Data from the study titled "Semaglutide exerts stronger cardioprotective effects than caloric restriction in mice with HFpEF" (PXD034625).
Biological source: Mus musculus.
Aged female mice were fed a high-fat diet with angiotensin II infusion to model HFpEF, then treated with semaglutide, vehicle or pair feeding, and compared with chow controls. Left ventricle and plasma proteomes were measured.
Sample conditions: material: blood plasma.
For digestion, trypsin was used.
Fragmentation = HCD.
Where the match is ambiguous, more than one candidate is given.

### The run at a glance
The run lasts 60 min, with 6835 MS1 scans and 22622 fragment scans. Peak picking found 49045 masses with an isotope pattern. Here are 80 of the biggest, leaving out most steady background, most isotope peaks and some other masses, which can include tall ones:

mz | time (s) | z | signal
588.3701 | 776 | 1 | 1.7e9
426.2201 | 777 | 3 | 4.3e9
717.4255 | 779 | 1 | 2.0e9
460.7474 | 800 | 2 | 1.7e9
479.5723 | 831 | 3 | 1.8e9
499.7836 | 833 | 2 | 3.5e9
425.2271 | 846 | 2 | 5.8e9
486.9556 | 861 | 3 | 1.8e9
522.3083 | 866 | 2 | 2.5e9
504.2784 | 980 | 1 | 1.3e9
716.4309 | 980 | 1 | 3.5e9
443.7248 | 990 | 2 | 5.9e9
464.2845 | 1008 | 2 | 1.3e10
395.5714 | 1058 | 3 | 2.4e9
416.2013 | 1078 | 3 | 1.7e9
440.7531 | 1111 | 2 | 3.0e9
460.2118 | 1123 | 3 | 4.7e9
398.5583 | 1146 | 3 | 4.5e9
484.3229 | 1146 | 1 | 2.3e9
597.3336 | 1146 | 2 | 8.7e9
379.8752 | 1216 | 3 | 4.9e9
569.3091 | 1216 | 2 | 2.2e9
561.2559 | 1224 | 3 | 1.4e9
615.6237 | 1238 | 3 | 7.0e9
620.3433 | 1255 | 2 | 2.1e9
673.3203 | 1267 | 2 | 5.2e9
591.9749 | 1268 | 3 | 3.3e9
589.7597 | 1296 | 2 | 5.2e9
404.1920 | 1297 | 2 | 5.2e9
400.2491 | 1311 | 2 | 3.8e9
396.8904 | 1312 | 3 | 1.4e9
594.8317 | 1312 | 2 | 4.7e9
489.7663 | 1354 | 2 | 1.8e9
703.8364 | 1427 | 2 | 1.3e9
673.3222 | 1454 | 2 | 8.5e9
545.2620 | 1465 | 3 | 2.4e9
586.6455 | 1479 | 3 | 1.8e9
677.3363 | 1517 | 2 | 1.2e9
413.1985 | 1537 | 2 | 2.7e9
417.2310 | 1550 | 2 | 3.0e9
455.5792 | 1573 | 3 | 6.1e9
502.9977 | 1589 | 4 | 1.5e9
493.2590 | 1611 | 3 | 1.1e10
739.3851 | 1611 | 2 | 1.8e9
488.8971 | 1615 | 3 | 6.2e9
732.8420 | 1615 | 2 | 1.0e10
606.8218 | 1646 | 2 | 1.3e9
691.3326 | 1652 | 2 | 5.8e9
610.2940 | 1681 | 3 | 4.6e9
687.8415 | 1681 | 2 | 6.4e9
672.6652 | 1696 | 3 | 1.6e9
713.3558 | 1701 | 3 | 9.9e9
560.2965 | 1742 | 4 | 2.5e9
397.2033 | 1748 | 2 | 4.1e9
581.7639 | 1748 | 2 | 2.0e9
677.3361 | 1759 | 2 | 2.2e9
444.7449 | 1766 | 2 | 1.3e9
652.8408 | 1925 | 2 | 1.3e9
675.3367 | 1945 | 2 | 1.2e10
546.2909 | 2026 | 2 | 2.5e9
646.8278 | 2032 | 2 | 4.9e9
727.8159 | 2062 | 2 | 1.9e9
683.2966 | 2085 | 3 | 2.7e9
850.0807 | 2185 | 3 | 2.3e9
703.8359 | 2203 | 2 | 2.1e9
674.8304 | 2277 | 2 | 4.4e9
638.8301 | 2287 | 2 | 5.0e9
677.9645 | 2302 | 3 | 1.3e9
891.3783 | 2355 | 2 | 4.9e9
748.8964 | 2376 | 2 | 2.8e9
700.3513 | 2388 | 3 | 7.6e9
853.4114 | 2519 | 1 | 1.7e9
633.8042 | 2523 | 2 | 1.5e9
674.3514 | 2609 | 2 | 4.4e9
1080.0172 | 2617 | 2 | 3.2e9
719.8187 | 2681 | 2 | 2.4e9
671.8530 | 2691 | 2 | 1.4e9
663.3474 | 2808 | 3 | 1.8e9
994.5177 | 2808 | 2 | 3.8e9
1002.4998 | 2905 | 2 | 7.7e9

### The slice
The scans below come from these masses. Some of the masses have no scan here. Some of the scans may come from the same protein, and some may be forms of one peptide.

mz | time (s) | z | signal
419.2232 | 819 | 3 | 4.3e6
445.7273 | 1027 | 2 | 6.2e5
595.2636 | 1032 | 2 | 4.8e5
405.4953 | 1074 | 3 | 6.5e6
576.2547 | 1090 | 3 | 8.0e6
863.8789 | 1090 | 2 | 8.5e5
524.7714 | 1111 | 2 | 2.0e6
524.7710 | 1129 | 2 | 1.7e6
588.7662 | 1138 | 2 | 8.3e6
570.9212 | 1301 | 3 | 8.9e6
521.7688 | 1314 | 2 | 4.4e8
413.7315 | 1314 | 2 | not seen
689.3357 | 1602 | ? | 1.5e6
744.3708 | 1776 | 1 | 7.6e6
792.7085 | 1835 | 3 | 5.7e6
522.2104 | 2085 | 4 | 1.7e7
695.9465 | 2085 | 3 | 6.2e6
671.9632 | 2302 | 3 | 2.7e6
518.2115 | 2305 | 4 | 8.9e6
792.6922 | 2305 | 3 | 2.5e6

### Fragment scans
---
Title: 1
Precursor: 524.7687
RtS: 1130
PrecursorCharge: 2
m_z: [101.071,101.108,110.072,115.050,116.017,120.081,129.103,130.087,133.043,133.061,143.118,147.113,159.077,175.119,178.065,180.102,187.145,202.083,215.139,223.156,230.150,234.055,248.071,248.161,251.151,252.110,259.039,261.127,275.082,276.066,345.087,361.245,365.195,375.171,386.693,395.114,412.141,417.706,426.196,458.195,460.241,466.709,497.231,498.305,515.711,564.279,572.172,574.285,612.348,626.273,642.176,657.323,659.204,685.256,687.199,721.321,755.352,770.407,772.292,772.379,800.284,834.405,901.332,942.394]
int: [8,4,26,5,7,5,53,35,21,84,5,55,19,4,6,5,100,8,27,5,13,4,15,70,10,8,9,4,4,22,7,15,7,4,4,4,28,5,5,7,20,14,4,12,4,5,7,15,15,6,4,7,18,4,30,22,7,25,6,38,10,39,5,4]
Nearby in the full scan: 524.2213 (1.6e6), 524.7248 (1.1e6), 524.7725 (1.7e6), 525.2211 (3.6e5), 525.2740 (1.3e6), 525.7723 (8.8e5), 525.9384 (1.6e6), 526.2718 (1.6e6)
Top candidate: TLLM[Oxidation]NPDTK (confidence 99%)
Source protein: Ceruloplasmin (Cp, Q61147)
Fragment matches: Imm-K (101.108), y1-H2O (129.103), y1-NH3 (130.087), y1 (147.113), a2 (187.145), b2 (215.139), y2-H2O (230.150), y2 (248.161), internal-LM[Oxidation]N (375.171), y7++ (417.706), y4 (460.241), y5 (574.285), y6-CH4SO (657.323), y6 (721.321), y7-CH4SO (770.407), y7 (834.405)

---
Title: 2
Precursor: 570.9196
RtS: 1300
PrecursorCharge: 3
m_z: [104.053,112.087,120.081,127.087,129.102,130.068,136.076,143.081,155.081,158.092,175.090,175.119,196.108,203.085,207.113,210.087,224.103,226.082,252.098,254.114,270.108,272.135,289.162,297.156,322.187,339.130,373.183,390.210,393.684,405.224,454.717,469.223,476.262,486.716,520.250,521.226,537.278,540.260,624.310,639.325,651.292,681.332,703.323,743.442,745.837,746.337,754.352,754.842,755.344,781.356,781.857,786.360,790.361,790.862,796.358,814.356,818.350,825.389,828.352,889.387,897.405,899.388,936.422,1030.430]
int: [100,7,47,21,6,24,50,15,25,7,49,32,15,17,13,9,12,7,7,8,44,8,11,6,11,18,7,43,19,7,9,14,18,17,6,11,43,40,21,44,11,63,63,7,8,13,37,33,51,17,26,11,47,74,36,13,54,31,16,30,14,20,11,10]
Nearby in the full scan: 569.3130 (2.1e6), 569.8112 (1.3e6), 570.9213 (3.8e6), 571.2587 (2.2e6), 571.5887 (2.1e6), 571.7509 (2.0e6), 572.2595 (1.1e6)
Top candidate: MAYREYTDGSFTNR (confidence 90%)
Source protein: Ceruloplasmin (Cp, Q61147)
Fragment matches: Imm-M (104.053), Imm-R-NH3 (112.087), Imm-F (120.081), Imm-Y (136.076), y1-NH3 (158.092), a2 (175.090), y1 (175.119), b2 (203.085), y2-NH3 (272.135), y2 (289.162), y3-NH3 (373.183), y3 (390.210), y4-NH3 (520.250), y4 (537.278), y5 (624.310), b5 (651.292), y6 (681.332), y12-H2O++ (745.837), y12-H2O++ isotope (746.337), y12++ (754.842), y12++ isotope (755.344), y13-H2O++ (781.356), y13-H2O++ isotope (781.857), a6 (786.360), y13++ (790.361), y13++ isotope (790.862), y7 (796.358), b6 (814.356), y8 (897.405), b8 (1030.430)

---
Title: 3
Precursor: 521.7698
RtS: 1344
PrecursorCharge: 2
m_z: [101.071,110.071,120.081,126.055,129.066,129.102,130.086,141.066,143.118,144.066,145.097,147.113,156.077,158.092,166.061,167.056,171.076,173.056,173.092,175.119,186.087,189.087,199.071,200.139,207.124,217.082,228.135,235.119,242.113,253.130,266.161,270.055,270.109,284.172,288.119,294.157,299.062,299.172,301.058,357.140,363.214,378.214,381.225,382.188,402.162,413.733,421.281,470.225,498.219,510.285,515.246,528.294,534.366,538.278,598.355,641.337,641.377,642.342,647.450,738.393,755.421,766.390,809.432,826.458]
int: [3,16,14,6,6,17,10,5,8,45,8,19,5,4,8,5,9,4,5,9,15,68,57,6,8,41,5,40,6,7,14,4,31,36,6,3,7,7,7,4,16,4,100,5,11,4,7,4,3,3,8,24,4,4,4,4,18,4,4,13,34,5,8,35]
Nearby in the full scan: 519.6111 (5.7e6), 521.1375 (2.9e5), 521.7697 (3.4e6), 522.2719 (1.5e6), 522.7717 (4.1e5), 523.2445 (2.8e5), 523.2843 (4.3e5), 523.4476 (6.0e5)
Top candidate: DTANLFPHK (confidence 99%)
Source protein: Ceruloplasmin (Cp, Q61147)
Fragment matches: Imm-H (110.071), Imm-F (120.081), y1-H2O (129.102), y1-NH3 (130.086), internal-TA-CO (145.097), y1 (147.113), internal-AN-CO (158.092), internal-TA (173.092), internal-AN (186.087), a2 (189.087), b2-H2O (199.071), internal-NL-CO (200.139), internal-PH-CO (207.124), b2 (217.082), internal-NL (228.135), internal-PH (235.119), y2-H2O (266.161), b3-H2O (270.109), y2 (284.172), b3 (288.119), internal-ANL (299.172), y3-H2O (363.214), y6++ (378.214), y3 (381.225), internal-FPH (382.188), b4 (402.162), y7++ (413.733), b5-NH3 (498.219), y4-H2O (510.285), b5 (515.246), y4 (528.294), y5 (641.377), y6-NH3 (738.393), y6 (755.421), y7-NH3 (809.432), y7 (826.458)

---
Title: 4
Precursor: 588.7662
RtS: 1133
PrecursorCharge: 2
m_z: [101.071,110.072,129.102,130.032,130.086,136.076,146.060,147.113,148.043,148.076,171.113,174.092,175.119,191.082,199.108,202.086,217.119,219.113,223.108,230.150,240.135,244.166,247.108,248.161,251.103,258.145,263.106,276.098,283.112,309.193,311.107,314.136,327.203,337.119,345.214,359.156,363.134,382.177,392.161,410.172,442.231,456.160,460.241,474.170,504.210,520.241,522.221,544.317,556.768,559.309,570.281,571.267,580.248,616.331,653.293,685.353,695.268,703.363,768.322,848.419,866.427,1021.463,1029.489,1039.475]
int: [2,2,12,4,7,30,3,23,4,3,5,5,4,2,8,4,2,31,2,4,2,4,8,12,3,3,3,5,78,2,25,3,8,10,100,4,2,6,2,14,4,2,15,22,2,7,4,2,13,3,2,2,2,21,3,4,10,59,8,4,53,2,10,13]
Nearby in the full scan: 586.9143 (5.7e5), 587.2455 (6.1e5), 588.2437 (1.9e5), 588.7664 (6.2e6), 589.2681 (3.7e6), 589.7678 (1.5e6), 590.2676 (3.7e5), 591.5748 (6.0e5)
Top candidate: M[Oxidation]YYSGVDPTK (confidence 99%)
Source protein: Ceruloplasmin (Cp, Q61147)
Fragment matches: y1-H2O (129.102), y1-NH3 (130.086), Imm-Y (136.076), y1 (147.113), internal-PT-CO (171.113), internal-PT (199.108), internal-YS-CO (223.108), y2-H2O (230.150), b2-CH4SO (247.108), y2 (248.161), internal-YS (251.103), a2 (283.112), b2 (311.107), internal-DPT (314.136), y3-H2O (327.203), y3 (345.214), internal-SGVD (359.156), b3-CH4SO (410.172), y4-H2O (442.231), b3-H2O (456.160), y4 (460.241), b3 (474.170), parent-CH4SO++ (556.768), y5 (559.309), parent-NH3++ (580.248), y6 (616.331), b6-CH4SO (653.293), y7-H2O (685.353), y7 (703.363), b7-CH4SO (768.322), y8-H2O (848.419), y8 (866.427), y9 (1029.489)

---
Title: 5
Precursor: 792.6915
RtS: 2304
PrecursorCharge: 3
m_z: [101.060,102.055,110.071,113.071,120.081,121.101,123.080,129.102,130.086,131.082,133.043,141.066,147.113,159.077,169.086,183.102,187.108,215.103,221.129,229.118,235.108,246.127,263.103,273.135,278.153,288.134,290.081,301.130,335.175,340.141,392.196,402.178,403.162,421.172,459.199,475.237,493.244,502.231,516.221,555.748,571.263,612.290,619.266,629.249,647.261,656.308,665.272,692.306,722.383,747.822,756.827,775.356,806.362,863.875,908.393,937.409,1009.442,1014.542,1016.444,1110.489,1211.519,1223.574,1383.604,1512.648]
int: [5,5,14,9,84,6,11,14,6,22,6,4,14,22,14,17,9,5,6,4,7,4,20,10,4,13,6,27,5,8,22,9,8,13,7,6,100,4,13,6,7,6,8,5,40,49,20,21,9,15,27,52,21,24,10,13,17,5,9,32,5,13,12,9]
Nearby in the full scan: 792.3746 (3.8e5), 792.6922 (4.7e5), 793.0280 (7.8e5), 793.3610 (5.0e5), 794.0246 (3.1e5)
Top candidate: DTKGTFDVEC[Carbamidomethyl]LTTDHYTGGMK (confidence 99%)
Source protein: Ceruloplasmin (Cp, Q61147)
Fragment matches: Imm-E (102.055), Imm-H (110.071), Imm-F (120.081), y1-H2O (129.102), y1-NH3 (130.086), internal-GT-CO (131.082), Imm-C(cam) (133.043), internal-GT-H2O (141.066), y1 (147.113), internal-GT (159.077), internal-DV-CO (187.108), internal-DV (215.103), internal-VE (229.118), internal-FD-CO (235.108), internal-FD (263.103), internal-HY-CO (273.135), y2 (278.153), internal-EC[Carbamidomethyl] (290.081), internal-HY (301.130), y3 (335.175), y4 (392.196), internal-HYT (402.178), internal-EC[Carbamidomethyl]L (403.162), internal-GTFD (421.172), internal-HYTG (459.199), y5-H2O (475.237), y5 (493.244), internal-VEC[Carbamidomethyl]L (502.231), y10++ (555.748), y11++ (612.290), y6 (656.308), y12++ (692.306), y13-H2O++ (747.822), y13++ (756.827), y7-H2O (775.356), y14++ (806.362), y15++ (863.875), y8 (908.393), y16++ (937.409), y9 (1009.442), y18++ (1016.444), y10 (1110.489), y11 (1223.574), y12 (1383.604), y13 (1512.648)

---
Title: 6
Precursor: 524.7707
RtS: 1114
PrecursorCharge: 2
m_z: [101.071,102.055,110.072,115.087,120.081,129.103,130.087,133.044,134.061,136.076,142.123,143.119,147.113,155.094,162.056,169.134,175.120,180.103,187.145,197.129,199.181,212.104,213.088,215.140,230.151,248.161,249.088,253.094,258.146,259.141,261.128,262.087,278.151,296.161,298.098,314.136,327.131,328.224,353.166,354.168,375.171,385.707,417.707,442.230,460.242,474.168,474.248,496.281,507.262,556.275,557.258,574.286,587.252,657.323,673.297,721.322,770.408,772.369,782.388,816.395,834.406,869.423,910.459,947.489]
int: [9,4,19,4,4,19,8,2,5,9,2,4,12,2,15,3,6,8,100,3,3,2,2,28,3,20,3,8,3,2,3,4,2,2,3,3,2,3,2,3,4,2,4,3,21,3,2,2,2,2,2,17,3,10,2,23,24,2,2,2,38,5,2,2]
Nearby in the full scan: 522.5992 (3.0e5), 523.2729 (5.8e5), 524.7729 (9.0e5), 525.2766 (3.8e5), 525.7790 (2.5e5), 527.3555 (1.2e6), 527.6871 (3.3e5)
Same precursor as scan 1 and at about the same time. The peaks in common include scan 1's b2, y1, y2, y4, y5, y6, y7 and y7++.
Top candidate: TLLM[Oxidation]NPDTK (confidence 99%)
Source protein: Ceruloplasmin (Cp, Q61147)
Fragment matches: y1-H2O (129.103), y1-NH3 (130.087), y1 (147.113), a2 (187.145), b2-H2O (197.129), internal-NP (212.104), internal-PD (213.088), b2 (215.140), y2-H2O (230.151), y2 (248.161), internal-LM[Oxidation] (261.128), internal-M[Oxidation]N (262.087), internal-PDT (314.136), internal-NPD (327.131), b3 (328.224), internal-LM[Oxidation]N (375.171), y7-CH4SO++ (385.707), y7++ (417.707), y4-H2O (442.230), y4 (460.242), internal-M[Oxidation]NPD (474.168), y8++ (474.248), y5-H2O (556.275), y5-NH3 (557.258), y5 (574.286), y6-CH4SO (657.323), y6 (721.322), y7-CH4SO (770.408), y7-H2O (816.395), y7 (834.406), y8 (947.489)

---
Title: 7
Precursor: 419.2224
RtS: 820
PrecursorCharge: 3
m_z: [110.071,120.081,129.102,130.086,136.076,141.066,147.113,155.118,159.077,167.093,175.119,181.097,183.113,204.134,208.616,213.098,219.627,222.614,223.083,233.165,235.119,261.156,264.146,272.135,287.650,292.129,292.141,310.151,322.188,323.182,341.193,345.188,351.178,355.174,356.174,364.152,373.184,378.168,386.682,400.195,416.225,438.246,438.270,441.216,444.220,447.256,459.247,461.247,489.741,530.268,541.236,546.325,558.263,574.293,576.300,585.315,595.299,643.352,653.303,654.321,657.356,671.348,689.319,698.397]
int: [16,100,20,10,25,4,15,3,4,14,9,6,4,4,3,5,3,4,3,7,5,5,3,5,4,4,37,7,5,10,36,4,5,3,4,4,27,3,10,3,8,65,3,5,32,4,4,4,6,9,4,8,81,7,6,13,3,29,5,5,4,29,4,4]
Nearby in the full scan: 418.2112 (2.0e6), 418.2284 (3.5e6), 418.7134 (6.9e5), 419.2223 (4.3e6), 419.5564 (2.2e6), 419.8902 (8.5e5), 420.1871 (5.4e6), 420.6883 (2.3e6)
Top candidate: RDTANLFPH[Carbamidomethyl]K (confidence 75%)
Source protein: Ceruloplasmin (Cp, Q61147), if the peptide is right
Fragment matches: Imm-H (110.071), Imm-F (120.081), y1-H2O (129.102), y1-NH3 (130.086), y1 (147.113), y3++ (219.627), b4++ (222.614), internal-PH[Carbamidomethyl]-CO (264.146), b2 (272.135), internal-PH[Carbamidomethyl] (292.141), y2-H2O (323.182), y2 (341.193), a3 (345.188), b3-H2O (355.174), b3 (373.184), a4 (416.225), y3 (438.246), b4 (444.220), a5 (530.268), b5-NH3 (541.236), b5 (558.263), y4 (585.315), a6 (643.352), b6-NH3 (654.321), b6 (671.348), y5 (698.397)

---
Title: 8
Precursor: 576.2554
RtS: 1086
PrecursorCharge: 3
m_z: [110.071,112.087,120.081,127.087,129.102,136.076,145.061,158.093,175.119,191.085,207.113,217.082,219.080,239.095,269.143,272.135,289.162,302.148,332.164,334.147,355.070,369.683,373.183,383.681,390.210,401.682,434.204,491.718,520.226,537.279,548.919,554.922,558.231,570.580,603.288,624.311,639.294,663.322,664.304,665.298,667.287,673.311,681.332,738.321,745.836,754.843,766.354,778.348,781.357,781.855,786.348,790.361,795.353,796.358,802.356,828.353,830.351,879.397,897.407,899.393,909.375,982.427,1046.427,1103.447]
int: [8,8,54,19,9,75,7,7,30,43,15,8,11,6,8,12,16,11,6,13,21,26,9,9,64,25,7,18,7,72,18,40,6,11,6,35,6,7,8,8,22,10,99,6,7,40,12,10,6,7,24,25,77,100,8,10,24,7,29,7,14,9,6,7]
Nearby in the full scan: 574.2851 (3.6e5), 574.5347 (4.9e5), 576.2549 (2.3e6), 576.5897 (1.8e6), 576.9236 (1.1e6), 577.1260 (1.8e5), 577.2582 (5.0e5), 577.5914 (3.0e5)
Compared with scan 2, the neutral mass is about 16.01 Da heavier. The peaks in common include scan 2's y3, y4, y5, y6, y7, y8, y12++ and y13++. Moved by the same mass: scan 2's b5 to 667.287, b6 to 830.351, b8 to 1046.427.
Top candidate: M[Oxidation]AYREYTDGSFTNR (confidence 99%)
Source protein: Ceruloplasmin (Cp, Q61147)
Fragment matches: Imm-R-NH3 (112.087), Imm-F (120.081), Imm-Y (136.076), internal-GS (145.061), y1-NH3 (158.093), y1 (175.119), a2 (191.085), internal-TD (217.082), b2 (219.080), y4++ (269.143), y2-NH3 (272.135), y2 (289.162), y6-H2O++ (332.164), b5++ (334.147), y3-NH3 (373.183), y3 (390.210), y4 (537.279), parent-CH4SO+++ (554.922), parent-NH3+++ (570.580), b5-CH4SO (603.288), y5 (624.311), a5 (639.294), y6-H2O (663.322), y6-NH3 (664.304), b5 (667.287), y11++ (673.311), y6 (681.332), y12-H2O++ (745.836), y12++ (754.843), b6-CH4SO (766.354), y7-H2O (778.348), y13-H2O++ (781.357), y13-NH3++ (781.855), y13++ (790.361), y7 (796.358), a6 (802.356), b6 (830.351), y8-H2O (879.397), y8 (897.407), b8-CH4SO (982.427), b8 (1046.427), b9 (1103.447)

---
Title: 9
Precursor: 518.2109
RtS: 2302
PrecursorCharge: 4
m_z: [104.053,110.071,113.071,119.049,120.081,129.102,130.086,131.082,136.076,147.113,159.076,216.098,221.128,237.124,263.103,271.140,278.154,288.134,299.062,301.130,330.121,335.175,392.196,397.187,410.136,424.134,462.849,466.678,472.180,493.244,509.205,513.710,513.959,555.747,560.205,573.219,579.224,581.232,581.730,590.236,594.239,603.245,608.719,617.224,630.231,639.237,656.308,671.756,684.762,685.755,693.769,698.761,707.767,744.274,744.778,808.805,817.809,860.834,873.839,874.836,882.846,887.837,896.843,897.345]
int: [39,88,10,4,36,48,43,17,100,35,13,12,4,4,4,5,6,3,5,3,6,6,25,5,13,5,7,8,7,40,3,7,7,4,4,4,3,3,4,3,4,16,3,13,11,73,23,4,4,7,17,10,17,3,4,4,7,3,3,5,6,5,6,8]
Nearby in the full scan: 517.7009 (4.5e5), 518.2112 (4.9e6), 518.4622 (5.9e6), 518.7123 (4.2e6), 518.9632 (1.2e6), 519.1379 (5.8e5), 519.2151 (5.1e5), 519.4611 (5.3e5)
Relative to scan 5, the neutral mass is about 306.24 Da lighter. Shared peaks include scan 5's y1, y2, y3, y4, y5, y6 and y10++.
Top candidate: GTFDVEC[Carbamidomethyl]LTTDHYTGGMK and a calcium ion in place of two protons (+37.947 Da), position not fixed by the fragments (confidence 90%)
Source protein: Ceruloplasmin (Cp, Q61147)
Fragment matches: Imm-M (104.053), Imm-H (110.071), Imm-F (120.081), y1-H2O (129.102), y1-NH3 (130.086), a2 (131.082), Imm-Y (136.076), y1 (147.113), b2 (159.076), internal-TGG (216.098), internal-FD (263.103), y2 (278.154), b3-H2O (288.134), internal-HY (301.130), y3 (335.175), y4 (392.196), y7++ (397.187), y5 (493.244), parent-H2O++++ (513.710), parent-NH3++++ (513.959), y10++ (555.747), y6 (656.308), b12-H2O++ (698.761), b12++ (707.767), y15-H2O++ (873.839), y15++ (882.846), b16-H2O++ (887.837), b16++ (896.843), b16++ isotope (897.345)

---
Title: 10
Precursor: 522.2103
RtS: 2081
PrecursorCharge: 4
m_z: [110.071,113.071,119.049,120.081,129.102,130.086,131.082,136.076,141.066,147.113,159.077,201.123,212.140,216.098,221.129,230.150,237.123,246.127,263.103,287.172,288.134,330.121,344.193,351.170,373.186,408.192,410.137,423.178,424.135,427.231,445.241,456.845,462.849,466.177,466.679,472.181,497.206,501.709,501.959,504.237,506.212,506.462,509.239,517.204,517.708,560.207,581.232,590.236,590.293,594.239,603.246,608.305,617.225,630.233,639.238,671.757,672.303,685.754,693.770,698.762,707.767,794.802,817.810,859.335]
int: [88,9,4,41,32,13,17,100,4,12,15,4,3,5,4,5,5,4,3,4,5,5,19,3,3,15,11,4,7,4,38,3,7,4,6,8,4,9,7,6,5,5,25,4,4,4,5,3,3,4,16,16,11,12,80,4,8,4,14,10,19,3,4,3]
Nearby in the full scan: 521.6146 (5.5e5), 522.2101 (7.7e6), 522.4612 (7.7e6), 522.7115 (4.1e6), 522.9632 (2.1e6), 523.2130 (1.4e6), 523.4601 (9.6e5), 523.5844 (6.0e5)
Top candidate: GTFDVEC[Carbamidomethyl]LTTDHYTGGM[Oxidation]K, carrying a calcium ion in place of two protons (+37.947 Da) at an undetermined site (confidence 40%)
Source protein: Ceruloplasmin (Cp, Q61147), if the peptide is right
Fragment matches: Imm-H (110.071), Imm-F (120.081), y1-H2O (129.102), y1-NH3 (130.086), a2 (131.082), Imm-Y (136.076), b2-H2O (141.066), y1 (147.113), b2 (159.077), internal-TGG (216.098), y2-CH4SO (230.150), internal-FD (263.103), y3-CH4SO (287.172), b3-H2O (288.134), y4-CH4SO (344.193), y3 (351.170), y4 (408.192), y5-CH4SO (445.241), parent-CH4SO++++ (506.212), parent-CH4SO++++ isotope (506.462), y5 (509.239), internal-TDHY (517.204), parent-H2O++++ (517.708), y15+++ (594.239), y6-CH4SO (608.305), y6 (672.303), b12-H2O++ (698.762), b12++ (707.767), b15-H2O++ (859.335)

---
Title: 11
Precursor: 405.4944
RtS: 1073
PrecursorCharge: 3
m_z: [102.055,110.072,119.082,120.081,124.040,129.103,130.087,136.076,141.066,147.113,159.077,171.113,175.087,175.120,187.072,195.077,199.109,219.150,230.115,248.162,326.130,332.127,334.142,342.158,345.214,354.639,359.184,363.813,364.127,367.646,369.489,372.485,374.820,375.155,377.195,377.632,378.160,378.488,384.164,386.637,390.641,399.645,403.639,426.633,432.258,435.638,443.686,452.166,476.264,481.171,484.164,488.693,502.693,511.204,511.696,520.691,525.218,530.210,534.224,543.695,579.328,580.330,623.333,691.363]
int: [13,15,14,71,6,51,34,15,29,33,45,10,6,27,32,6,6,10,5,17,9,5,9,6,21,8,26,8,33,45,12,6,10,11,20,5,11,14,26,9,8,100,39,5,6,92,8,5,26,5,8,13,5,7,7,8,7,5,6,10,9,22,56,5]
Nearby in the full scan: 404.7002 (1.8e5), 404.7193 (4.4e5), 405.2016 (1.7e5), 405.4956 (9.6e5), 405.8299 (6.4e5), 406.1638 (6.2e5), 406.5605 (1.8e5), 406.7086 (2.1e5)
Top candidate: M[Oxidation]YYSGVDPTK and a calcium ion in place of two protons (+37.947 Da), position not fixed by the fragments (confidence 35%)
Source protein: Ceruloplasmin (Cp, Q61147), if the peptide is right
Fragment matches: y1-H2O (129.103), y1-NH3 (130.087), Imm-Y (136.076), y1 (147.113), y2 (248.162), y3 (345.214), parent-CH4SO+++ (384.164), y8-H2O++ (443.686), y9-H2O++ (525.218), y9++ (534.224)

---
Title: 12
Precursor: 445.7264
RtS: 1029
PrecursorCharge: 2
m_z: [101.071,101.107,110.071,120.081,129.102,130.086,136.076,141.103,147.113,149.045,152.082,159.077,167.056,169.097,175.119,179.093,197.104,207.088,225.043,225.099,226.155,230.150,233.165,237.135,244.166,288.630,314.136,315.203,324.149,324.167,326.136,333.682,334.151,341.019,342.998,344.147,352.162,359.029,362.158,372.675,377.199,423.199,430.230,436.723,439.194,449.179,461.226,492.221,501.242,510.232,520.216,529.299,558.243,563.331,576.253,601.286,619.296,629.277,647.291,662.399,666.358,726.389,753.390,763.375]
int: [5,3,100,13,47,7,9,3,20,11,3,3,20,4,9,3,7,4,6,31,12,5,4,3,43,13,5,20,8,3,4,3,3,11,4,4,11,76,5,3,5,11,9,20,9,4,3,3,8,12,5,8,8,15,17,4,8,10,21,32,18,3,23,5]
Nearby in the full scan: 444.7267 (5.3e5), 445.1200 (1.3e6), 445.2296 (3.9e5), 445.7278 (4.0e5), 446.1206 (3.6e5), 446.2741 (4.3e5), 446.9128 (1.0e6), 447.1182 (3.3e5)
Top candidate: HSHVDAPK (confidence 99%)
Source protein: Ceruloplasmin (Cp, Q61147)
Fragment matches: Imm-K (101.107), Imm-H (110.071), y1-H2O (129.102), y1-NH3 (130.086), internal-AP-CO (141.103), y1 (147.113), internal-AP (169.097), a2 (197.104), b2-H2O (207.088), b2 (225.099), y2-H2O (226.155), internal-HV (237.135), y2 (244.166), b5++ (288.630), y3 (315.203), b6++ (324.149), internal-SHV (324.167), y6++ (333.682), b3-H2O (344.147), internal-HVD (352.162), b3 (362.158), b7++ (372.675), y7++ (377.199), internal-HVDA (423.199), y4 (430.230), parent-H2O++ (436.723), internal-SHVD (439.194), b4 (461.226), y5 (529.299), b5-H2O (558.243), b5 (576.253), a6 (619.296), b6-H2O (629.277), b6 (647.291), y6 (666.358), y7 (753.390)

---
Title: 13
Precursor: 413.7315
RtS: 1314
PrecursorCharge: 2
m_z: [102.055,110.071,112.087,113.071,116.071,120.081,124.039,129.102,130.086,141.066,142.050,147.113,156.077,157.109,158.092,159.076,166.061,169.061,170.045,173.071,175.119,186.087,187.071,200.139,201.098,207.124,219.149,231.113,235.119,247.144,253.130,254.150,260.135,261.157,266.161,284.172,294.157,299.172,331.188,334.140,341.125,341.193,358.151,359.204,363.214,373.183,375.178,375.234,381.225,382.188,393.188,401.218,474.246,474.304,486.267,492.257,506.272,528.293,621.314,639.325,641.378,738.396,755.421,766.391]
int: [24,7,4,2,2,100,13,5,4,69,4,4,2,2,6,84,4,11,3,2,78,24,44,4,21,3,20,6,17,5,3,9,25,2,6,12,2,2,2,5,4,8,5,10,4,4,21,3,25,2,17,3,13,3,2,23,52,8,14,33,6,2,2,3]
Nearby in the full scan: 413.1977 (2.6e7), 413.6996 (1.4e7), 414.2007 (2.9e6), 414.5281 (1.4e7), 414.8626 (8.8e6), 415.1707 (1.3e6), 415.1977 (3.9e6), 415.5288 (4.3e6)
Relative to scan 3, the neutral mass is about 216.08 Da lighter. Recurring here: that scan's y1, y2, y3, y4, y5 and y6. Moved by the same mass: scan 3's b4 to 186.087 (b2 here), b5 to 299.172 (b3 here).
Top candidate: ANLFPHK (confidence 95%)
Source protein: Ceruloplasmin (Cp, Q61147)
Fragment matches: Imm-H (110.071), Imm-F (120.081), y1-H2O (129.102), y1-NH3 (130.086), y1 (147.113), a2 (158.092), b2-NH3 (169.061), b2 (186.087), y2-H2O (266.161), y2 (284.172), b3 (299.172), y3-H2O (363.214), y3 (381.225), internal-FPH (382.188), y4 (528.293), y5 (641.378), y6-NH3 (738.396), y6 (755.421)

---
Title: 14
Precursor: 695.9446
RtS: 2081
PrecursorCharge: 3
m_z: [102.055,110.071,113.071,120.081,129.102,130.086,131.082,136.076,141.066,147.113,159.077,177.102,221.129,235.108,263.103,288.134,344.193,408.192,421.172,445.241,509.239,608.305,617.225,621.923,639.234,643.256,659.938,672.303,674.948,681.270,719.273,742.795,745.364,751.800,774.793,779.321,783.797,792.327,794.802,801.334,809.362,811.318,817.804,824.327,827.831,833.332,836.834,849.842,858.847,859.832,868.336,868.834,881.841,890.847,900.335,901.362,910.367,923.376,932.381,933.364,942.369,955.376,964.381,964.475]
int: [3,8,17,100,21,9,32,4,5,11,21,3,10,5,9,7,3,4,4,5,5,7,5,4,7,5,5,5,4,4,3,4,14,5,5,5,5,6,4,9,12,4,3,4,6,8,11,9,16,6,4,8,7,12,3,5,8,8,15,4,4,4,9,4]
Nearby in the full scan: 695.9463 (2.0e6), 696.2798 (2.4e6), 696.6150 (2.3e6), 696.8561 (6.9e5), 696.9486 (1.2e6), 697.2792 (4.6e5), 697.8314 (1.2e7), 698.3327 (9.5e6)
Against scan 9, this peptide measures about 16.00 Da heavier. Recurring here: that scan's b2 and y1. Shifted by that mass, divided by the ion's charge: that scan's y4 to 408.192, y5 to 509.239, y6 to 672.303, y15++ to 890.847.
Top candidate: GTFDVEC[Carbamidomethyl]LTTDHYTGGM[Oxidation]K + a calcium ion in place of two protons (+37.947 Da) (site open) (confidence 90%)
Source protein: Ceruloplasmin (Cp, Q61147)
Fragment matches: Imm-E (102.055), Imm-H (110.071), Imm-F (120.081), y1-H2O (129.102), y1-NH3 (130.086), a2 (131.082), Imm-Y (136.076), b2-H2O (141.066), y1 (147.113), b2 (159.077), internal-FD-CO (235.108), internal-FD (263.103), b3-H2O (288.134), y4-CH4SO (344.193), y4 (408.192), b4 (421.172), y5-CH4SO (445.241), y5 (509.239), y6-CH4SO (608.305), y16+++ (643.256), y6 (672.303), y12++ (719.273), y7-CH4SO (745.364), y13-CH4SO++ (751.800), y13-H2O++ (774.793), y13++ (783.797), y14-CH4SO++ (801.334), y7 (809.362), y14-H2O++ (824.327), y14++ (833.332), y15-CH4SO++ (858.847), b15++ (868.336), b15++ isotope (868.834), y15-H2O++ (881.841), y15++ (890.847), y16-CH4SO++ (932.381), y16-H2O++ (955.376), y16++ (964.381)

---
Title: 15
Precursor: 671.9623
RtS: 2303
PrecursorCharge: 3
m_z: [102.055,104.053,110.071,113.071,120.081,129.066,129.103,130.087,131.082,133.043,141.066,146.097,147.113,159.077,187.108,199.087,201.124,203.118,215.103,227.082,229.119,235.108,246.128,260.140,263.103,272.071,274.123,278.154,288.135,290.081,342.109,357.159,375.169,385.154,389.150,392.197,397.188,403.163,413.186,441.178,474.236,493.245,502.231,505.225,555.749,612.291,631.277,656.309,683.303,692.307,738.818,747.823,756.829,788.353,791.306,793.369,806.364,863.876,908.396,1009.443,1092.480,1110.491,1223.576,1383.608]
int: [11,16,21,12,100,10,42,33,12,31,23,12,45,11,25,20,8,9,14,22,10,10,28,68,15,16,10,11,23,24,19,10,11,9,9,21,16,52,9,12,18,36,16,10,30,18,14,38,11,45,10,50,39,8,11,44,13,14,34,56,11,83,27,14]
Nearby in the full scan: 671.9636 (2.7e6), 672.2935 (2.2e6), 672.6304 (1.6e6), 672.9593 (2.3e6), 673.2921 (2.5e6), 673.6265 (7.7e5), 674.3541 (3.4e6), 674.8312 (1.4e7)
Top candidate: GTFD[Dehydrated]VEC[Carbamidomethyl]LTTDHYTGGMK (confidence 45%) / GT[Dehydrated]FDVEC[Carbamidomethyl]LTTDHYTGGMK (confidence 40%)
Source protein: Ceruloplasmin (Cp, Q61147)
Fragment matches under the best match: Imm-E (102.055), Imm-M (104.053), Imm-H (110.071), Imm-F (120.081), y1-H2O (129.103), y1-NH3 (130.087), a2 (131.082), Imm-C(cam) (133.043), b2-H2O (141.066), y1 (147.113), b2 (159.077), internal-VE-CO (201.124), internal-VE (229.119), internal-C[Carbamidomethyl]L-CO (246.128), internal-EC[Carbamidomethyl]-H2O (272.071), internal-C[Carbamidomethyl]L (274.123), y2 (278.154), b3-H2O (288.135), internal-EC[Carbamidomethyl] (290.081), y4-NH3 (375.169), b4-H2O (385.154), internal-VEC[Carbamidomethyl] (389.150), y4 (392.197), y7++ (397.188), b4 (403.163), a5 (474.236), y5 (493.245), b5 (502.231), y9++ (505.225), y10++ (555.749), y11++ (612.291), b6 (631.277), y6 (656.309), y12-H2O++ (683.303), y12++ (692.307), y13-H2O++ (747.823), y13++ (756.829), b7 (791.306), y7 (793.369), y14++ (806.364), y8 (908.396), y9 (1009.443), y10-H2O (1092.480), y10 (1110.491), y11 (1223.576), y12 (1383.608)

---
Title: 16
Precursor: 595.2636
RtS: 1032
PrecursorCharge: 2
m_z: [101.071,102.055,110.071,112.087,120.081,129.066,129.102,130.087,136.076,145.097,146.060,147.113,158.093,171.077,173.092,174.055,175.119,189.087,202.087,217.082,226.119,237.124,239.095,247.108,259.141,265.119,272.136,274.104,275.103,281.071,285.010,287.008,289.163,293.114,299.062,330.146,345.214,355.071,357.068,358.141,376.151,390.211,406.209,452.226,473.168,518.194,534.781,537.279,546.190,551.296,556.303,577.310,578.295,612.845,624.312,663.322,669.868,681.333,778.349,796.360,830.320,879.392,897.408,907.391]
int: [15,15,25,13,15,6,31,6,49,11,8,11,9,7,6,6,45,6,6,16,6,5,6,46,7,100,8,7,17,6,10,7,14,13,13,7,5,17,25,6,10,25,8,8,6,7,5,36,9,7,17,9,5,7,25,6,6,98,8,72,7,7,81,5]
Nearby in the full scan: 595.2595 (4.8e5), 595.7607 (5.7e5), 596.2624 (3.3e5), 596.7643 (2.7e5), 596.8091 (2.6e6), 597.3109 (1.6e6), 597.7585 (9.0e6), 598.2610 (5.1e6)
Relative to scan 2, this peptide measures about 521.22 Da lighter. Recurring here: scan 2's y1, y2, y3, y4, y5, y6, y7 and y8.
Top candidate: EYTDGSFTNR (confidence 90%)
Source protein: Ceruloplasmin (Cp, Q61147)
Fragment matches: a1 (102.055), Imm-R-NH3 (112.087), Imm-F (120.081), Imm-Y (136.076), y1-NH3 (158.093), y1 (175.119), internal-TD-CO (189.087), internal-TD (217.082), a2 (265.119), y2-NH3 (272.136), internal-TDG (274.104), b2-H2O (275.103), y2 (289.163), b2 (293.114), b3-H2O (376.151), y3 (390.211), y4 (537.279), y5 (624.312), y6-H2O (663.322), y6 (681.333), y7-H2O (778.349), y7 (796.360), y8-H2O (879.392), y8 (897.408)

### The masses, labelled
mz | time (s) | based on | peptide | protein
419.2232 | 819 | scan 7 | RDTANLFPH[Carbamidomethyl]K (uncertain) | Cp, if the peptide is right
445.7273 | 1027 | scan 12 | HSHVDAPK | Cp
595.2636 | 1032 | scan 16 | EYTDGSFTNR | Cp
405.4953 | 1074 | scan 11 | M[Oxidation]YYSGVDPTK + a calcium ion in place of two protons (+37.947 Da) (site open) (only a guess) | Cp, if the peptide is right
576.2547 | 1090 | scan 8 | M[Oxidation]AYREYTDGSFTNR | Cp
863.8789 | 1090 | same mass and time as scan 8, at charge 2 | M[Oxidation]AYREYTDGSFTNR | Cp
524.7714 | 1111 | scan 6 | TLLM[Oxidation]NPDTK | Cp
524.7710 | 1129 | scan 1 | TLLM[Oxidation]NPDTK | Cp
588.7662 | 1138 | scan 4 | M[Oxidation]YYSGVDPTK | Cp
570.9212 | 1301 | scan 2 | MAYREYTDGSFTNR | Cp
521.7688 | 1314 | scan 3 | DTANLFPHK | Cp
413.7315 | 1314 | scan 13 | ANLFPHK | Cp
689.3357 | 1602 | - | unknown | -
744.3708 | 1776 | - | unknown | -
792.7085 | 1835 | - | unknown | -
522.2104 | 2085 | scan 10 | GTFDVEC[Carbamidomethyl]LTTDHYTGGM[Oxidation]K plus a calcium ion in place of two protons (+37.947 Da), site not determined (only a guess) | Cp, if the peptide is right
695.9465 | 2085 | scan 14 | GTFDVEC[Carbamidomethyl]LTTDHYTGGM[Oxidation]K and a calcium ion in place of two protons (+37.947 Da), position not fixed by the fragments | Cp
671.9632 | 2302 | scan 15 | GTFD[Dehydrated]VEC[Carbamidomethyl]LTTDHYTGGMK (site uncertain) | Cp
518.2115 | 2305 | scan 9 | GTFDVEC[Carbamidomethyl]LTTDHYTGGMK + a calcium ion in place of two protons (+37.947 Da) (site open) | Cp
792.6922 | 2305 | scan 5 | DTKGTFDVEC[Carbamidomethyl]LTTDHYTGGMK | Cp

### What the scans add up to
- Scans 1, 2, 3, 4, 5, 6, 8, 9, 12, 13, 14, 15 and 16: 9 peptides of Ceruloplasmin (Cp, Q61147). These scans cover residues 179-186, 422-435, 533-542, 668-676 and 679-705 of its 1061 residues. Scans 7, 10 and 11 may belong here too.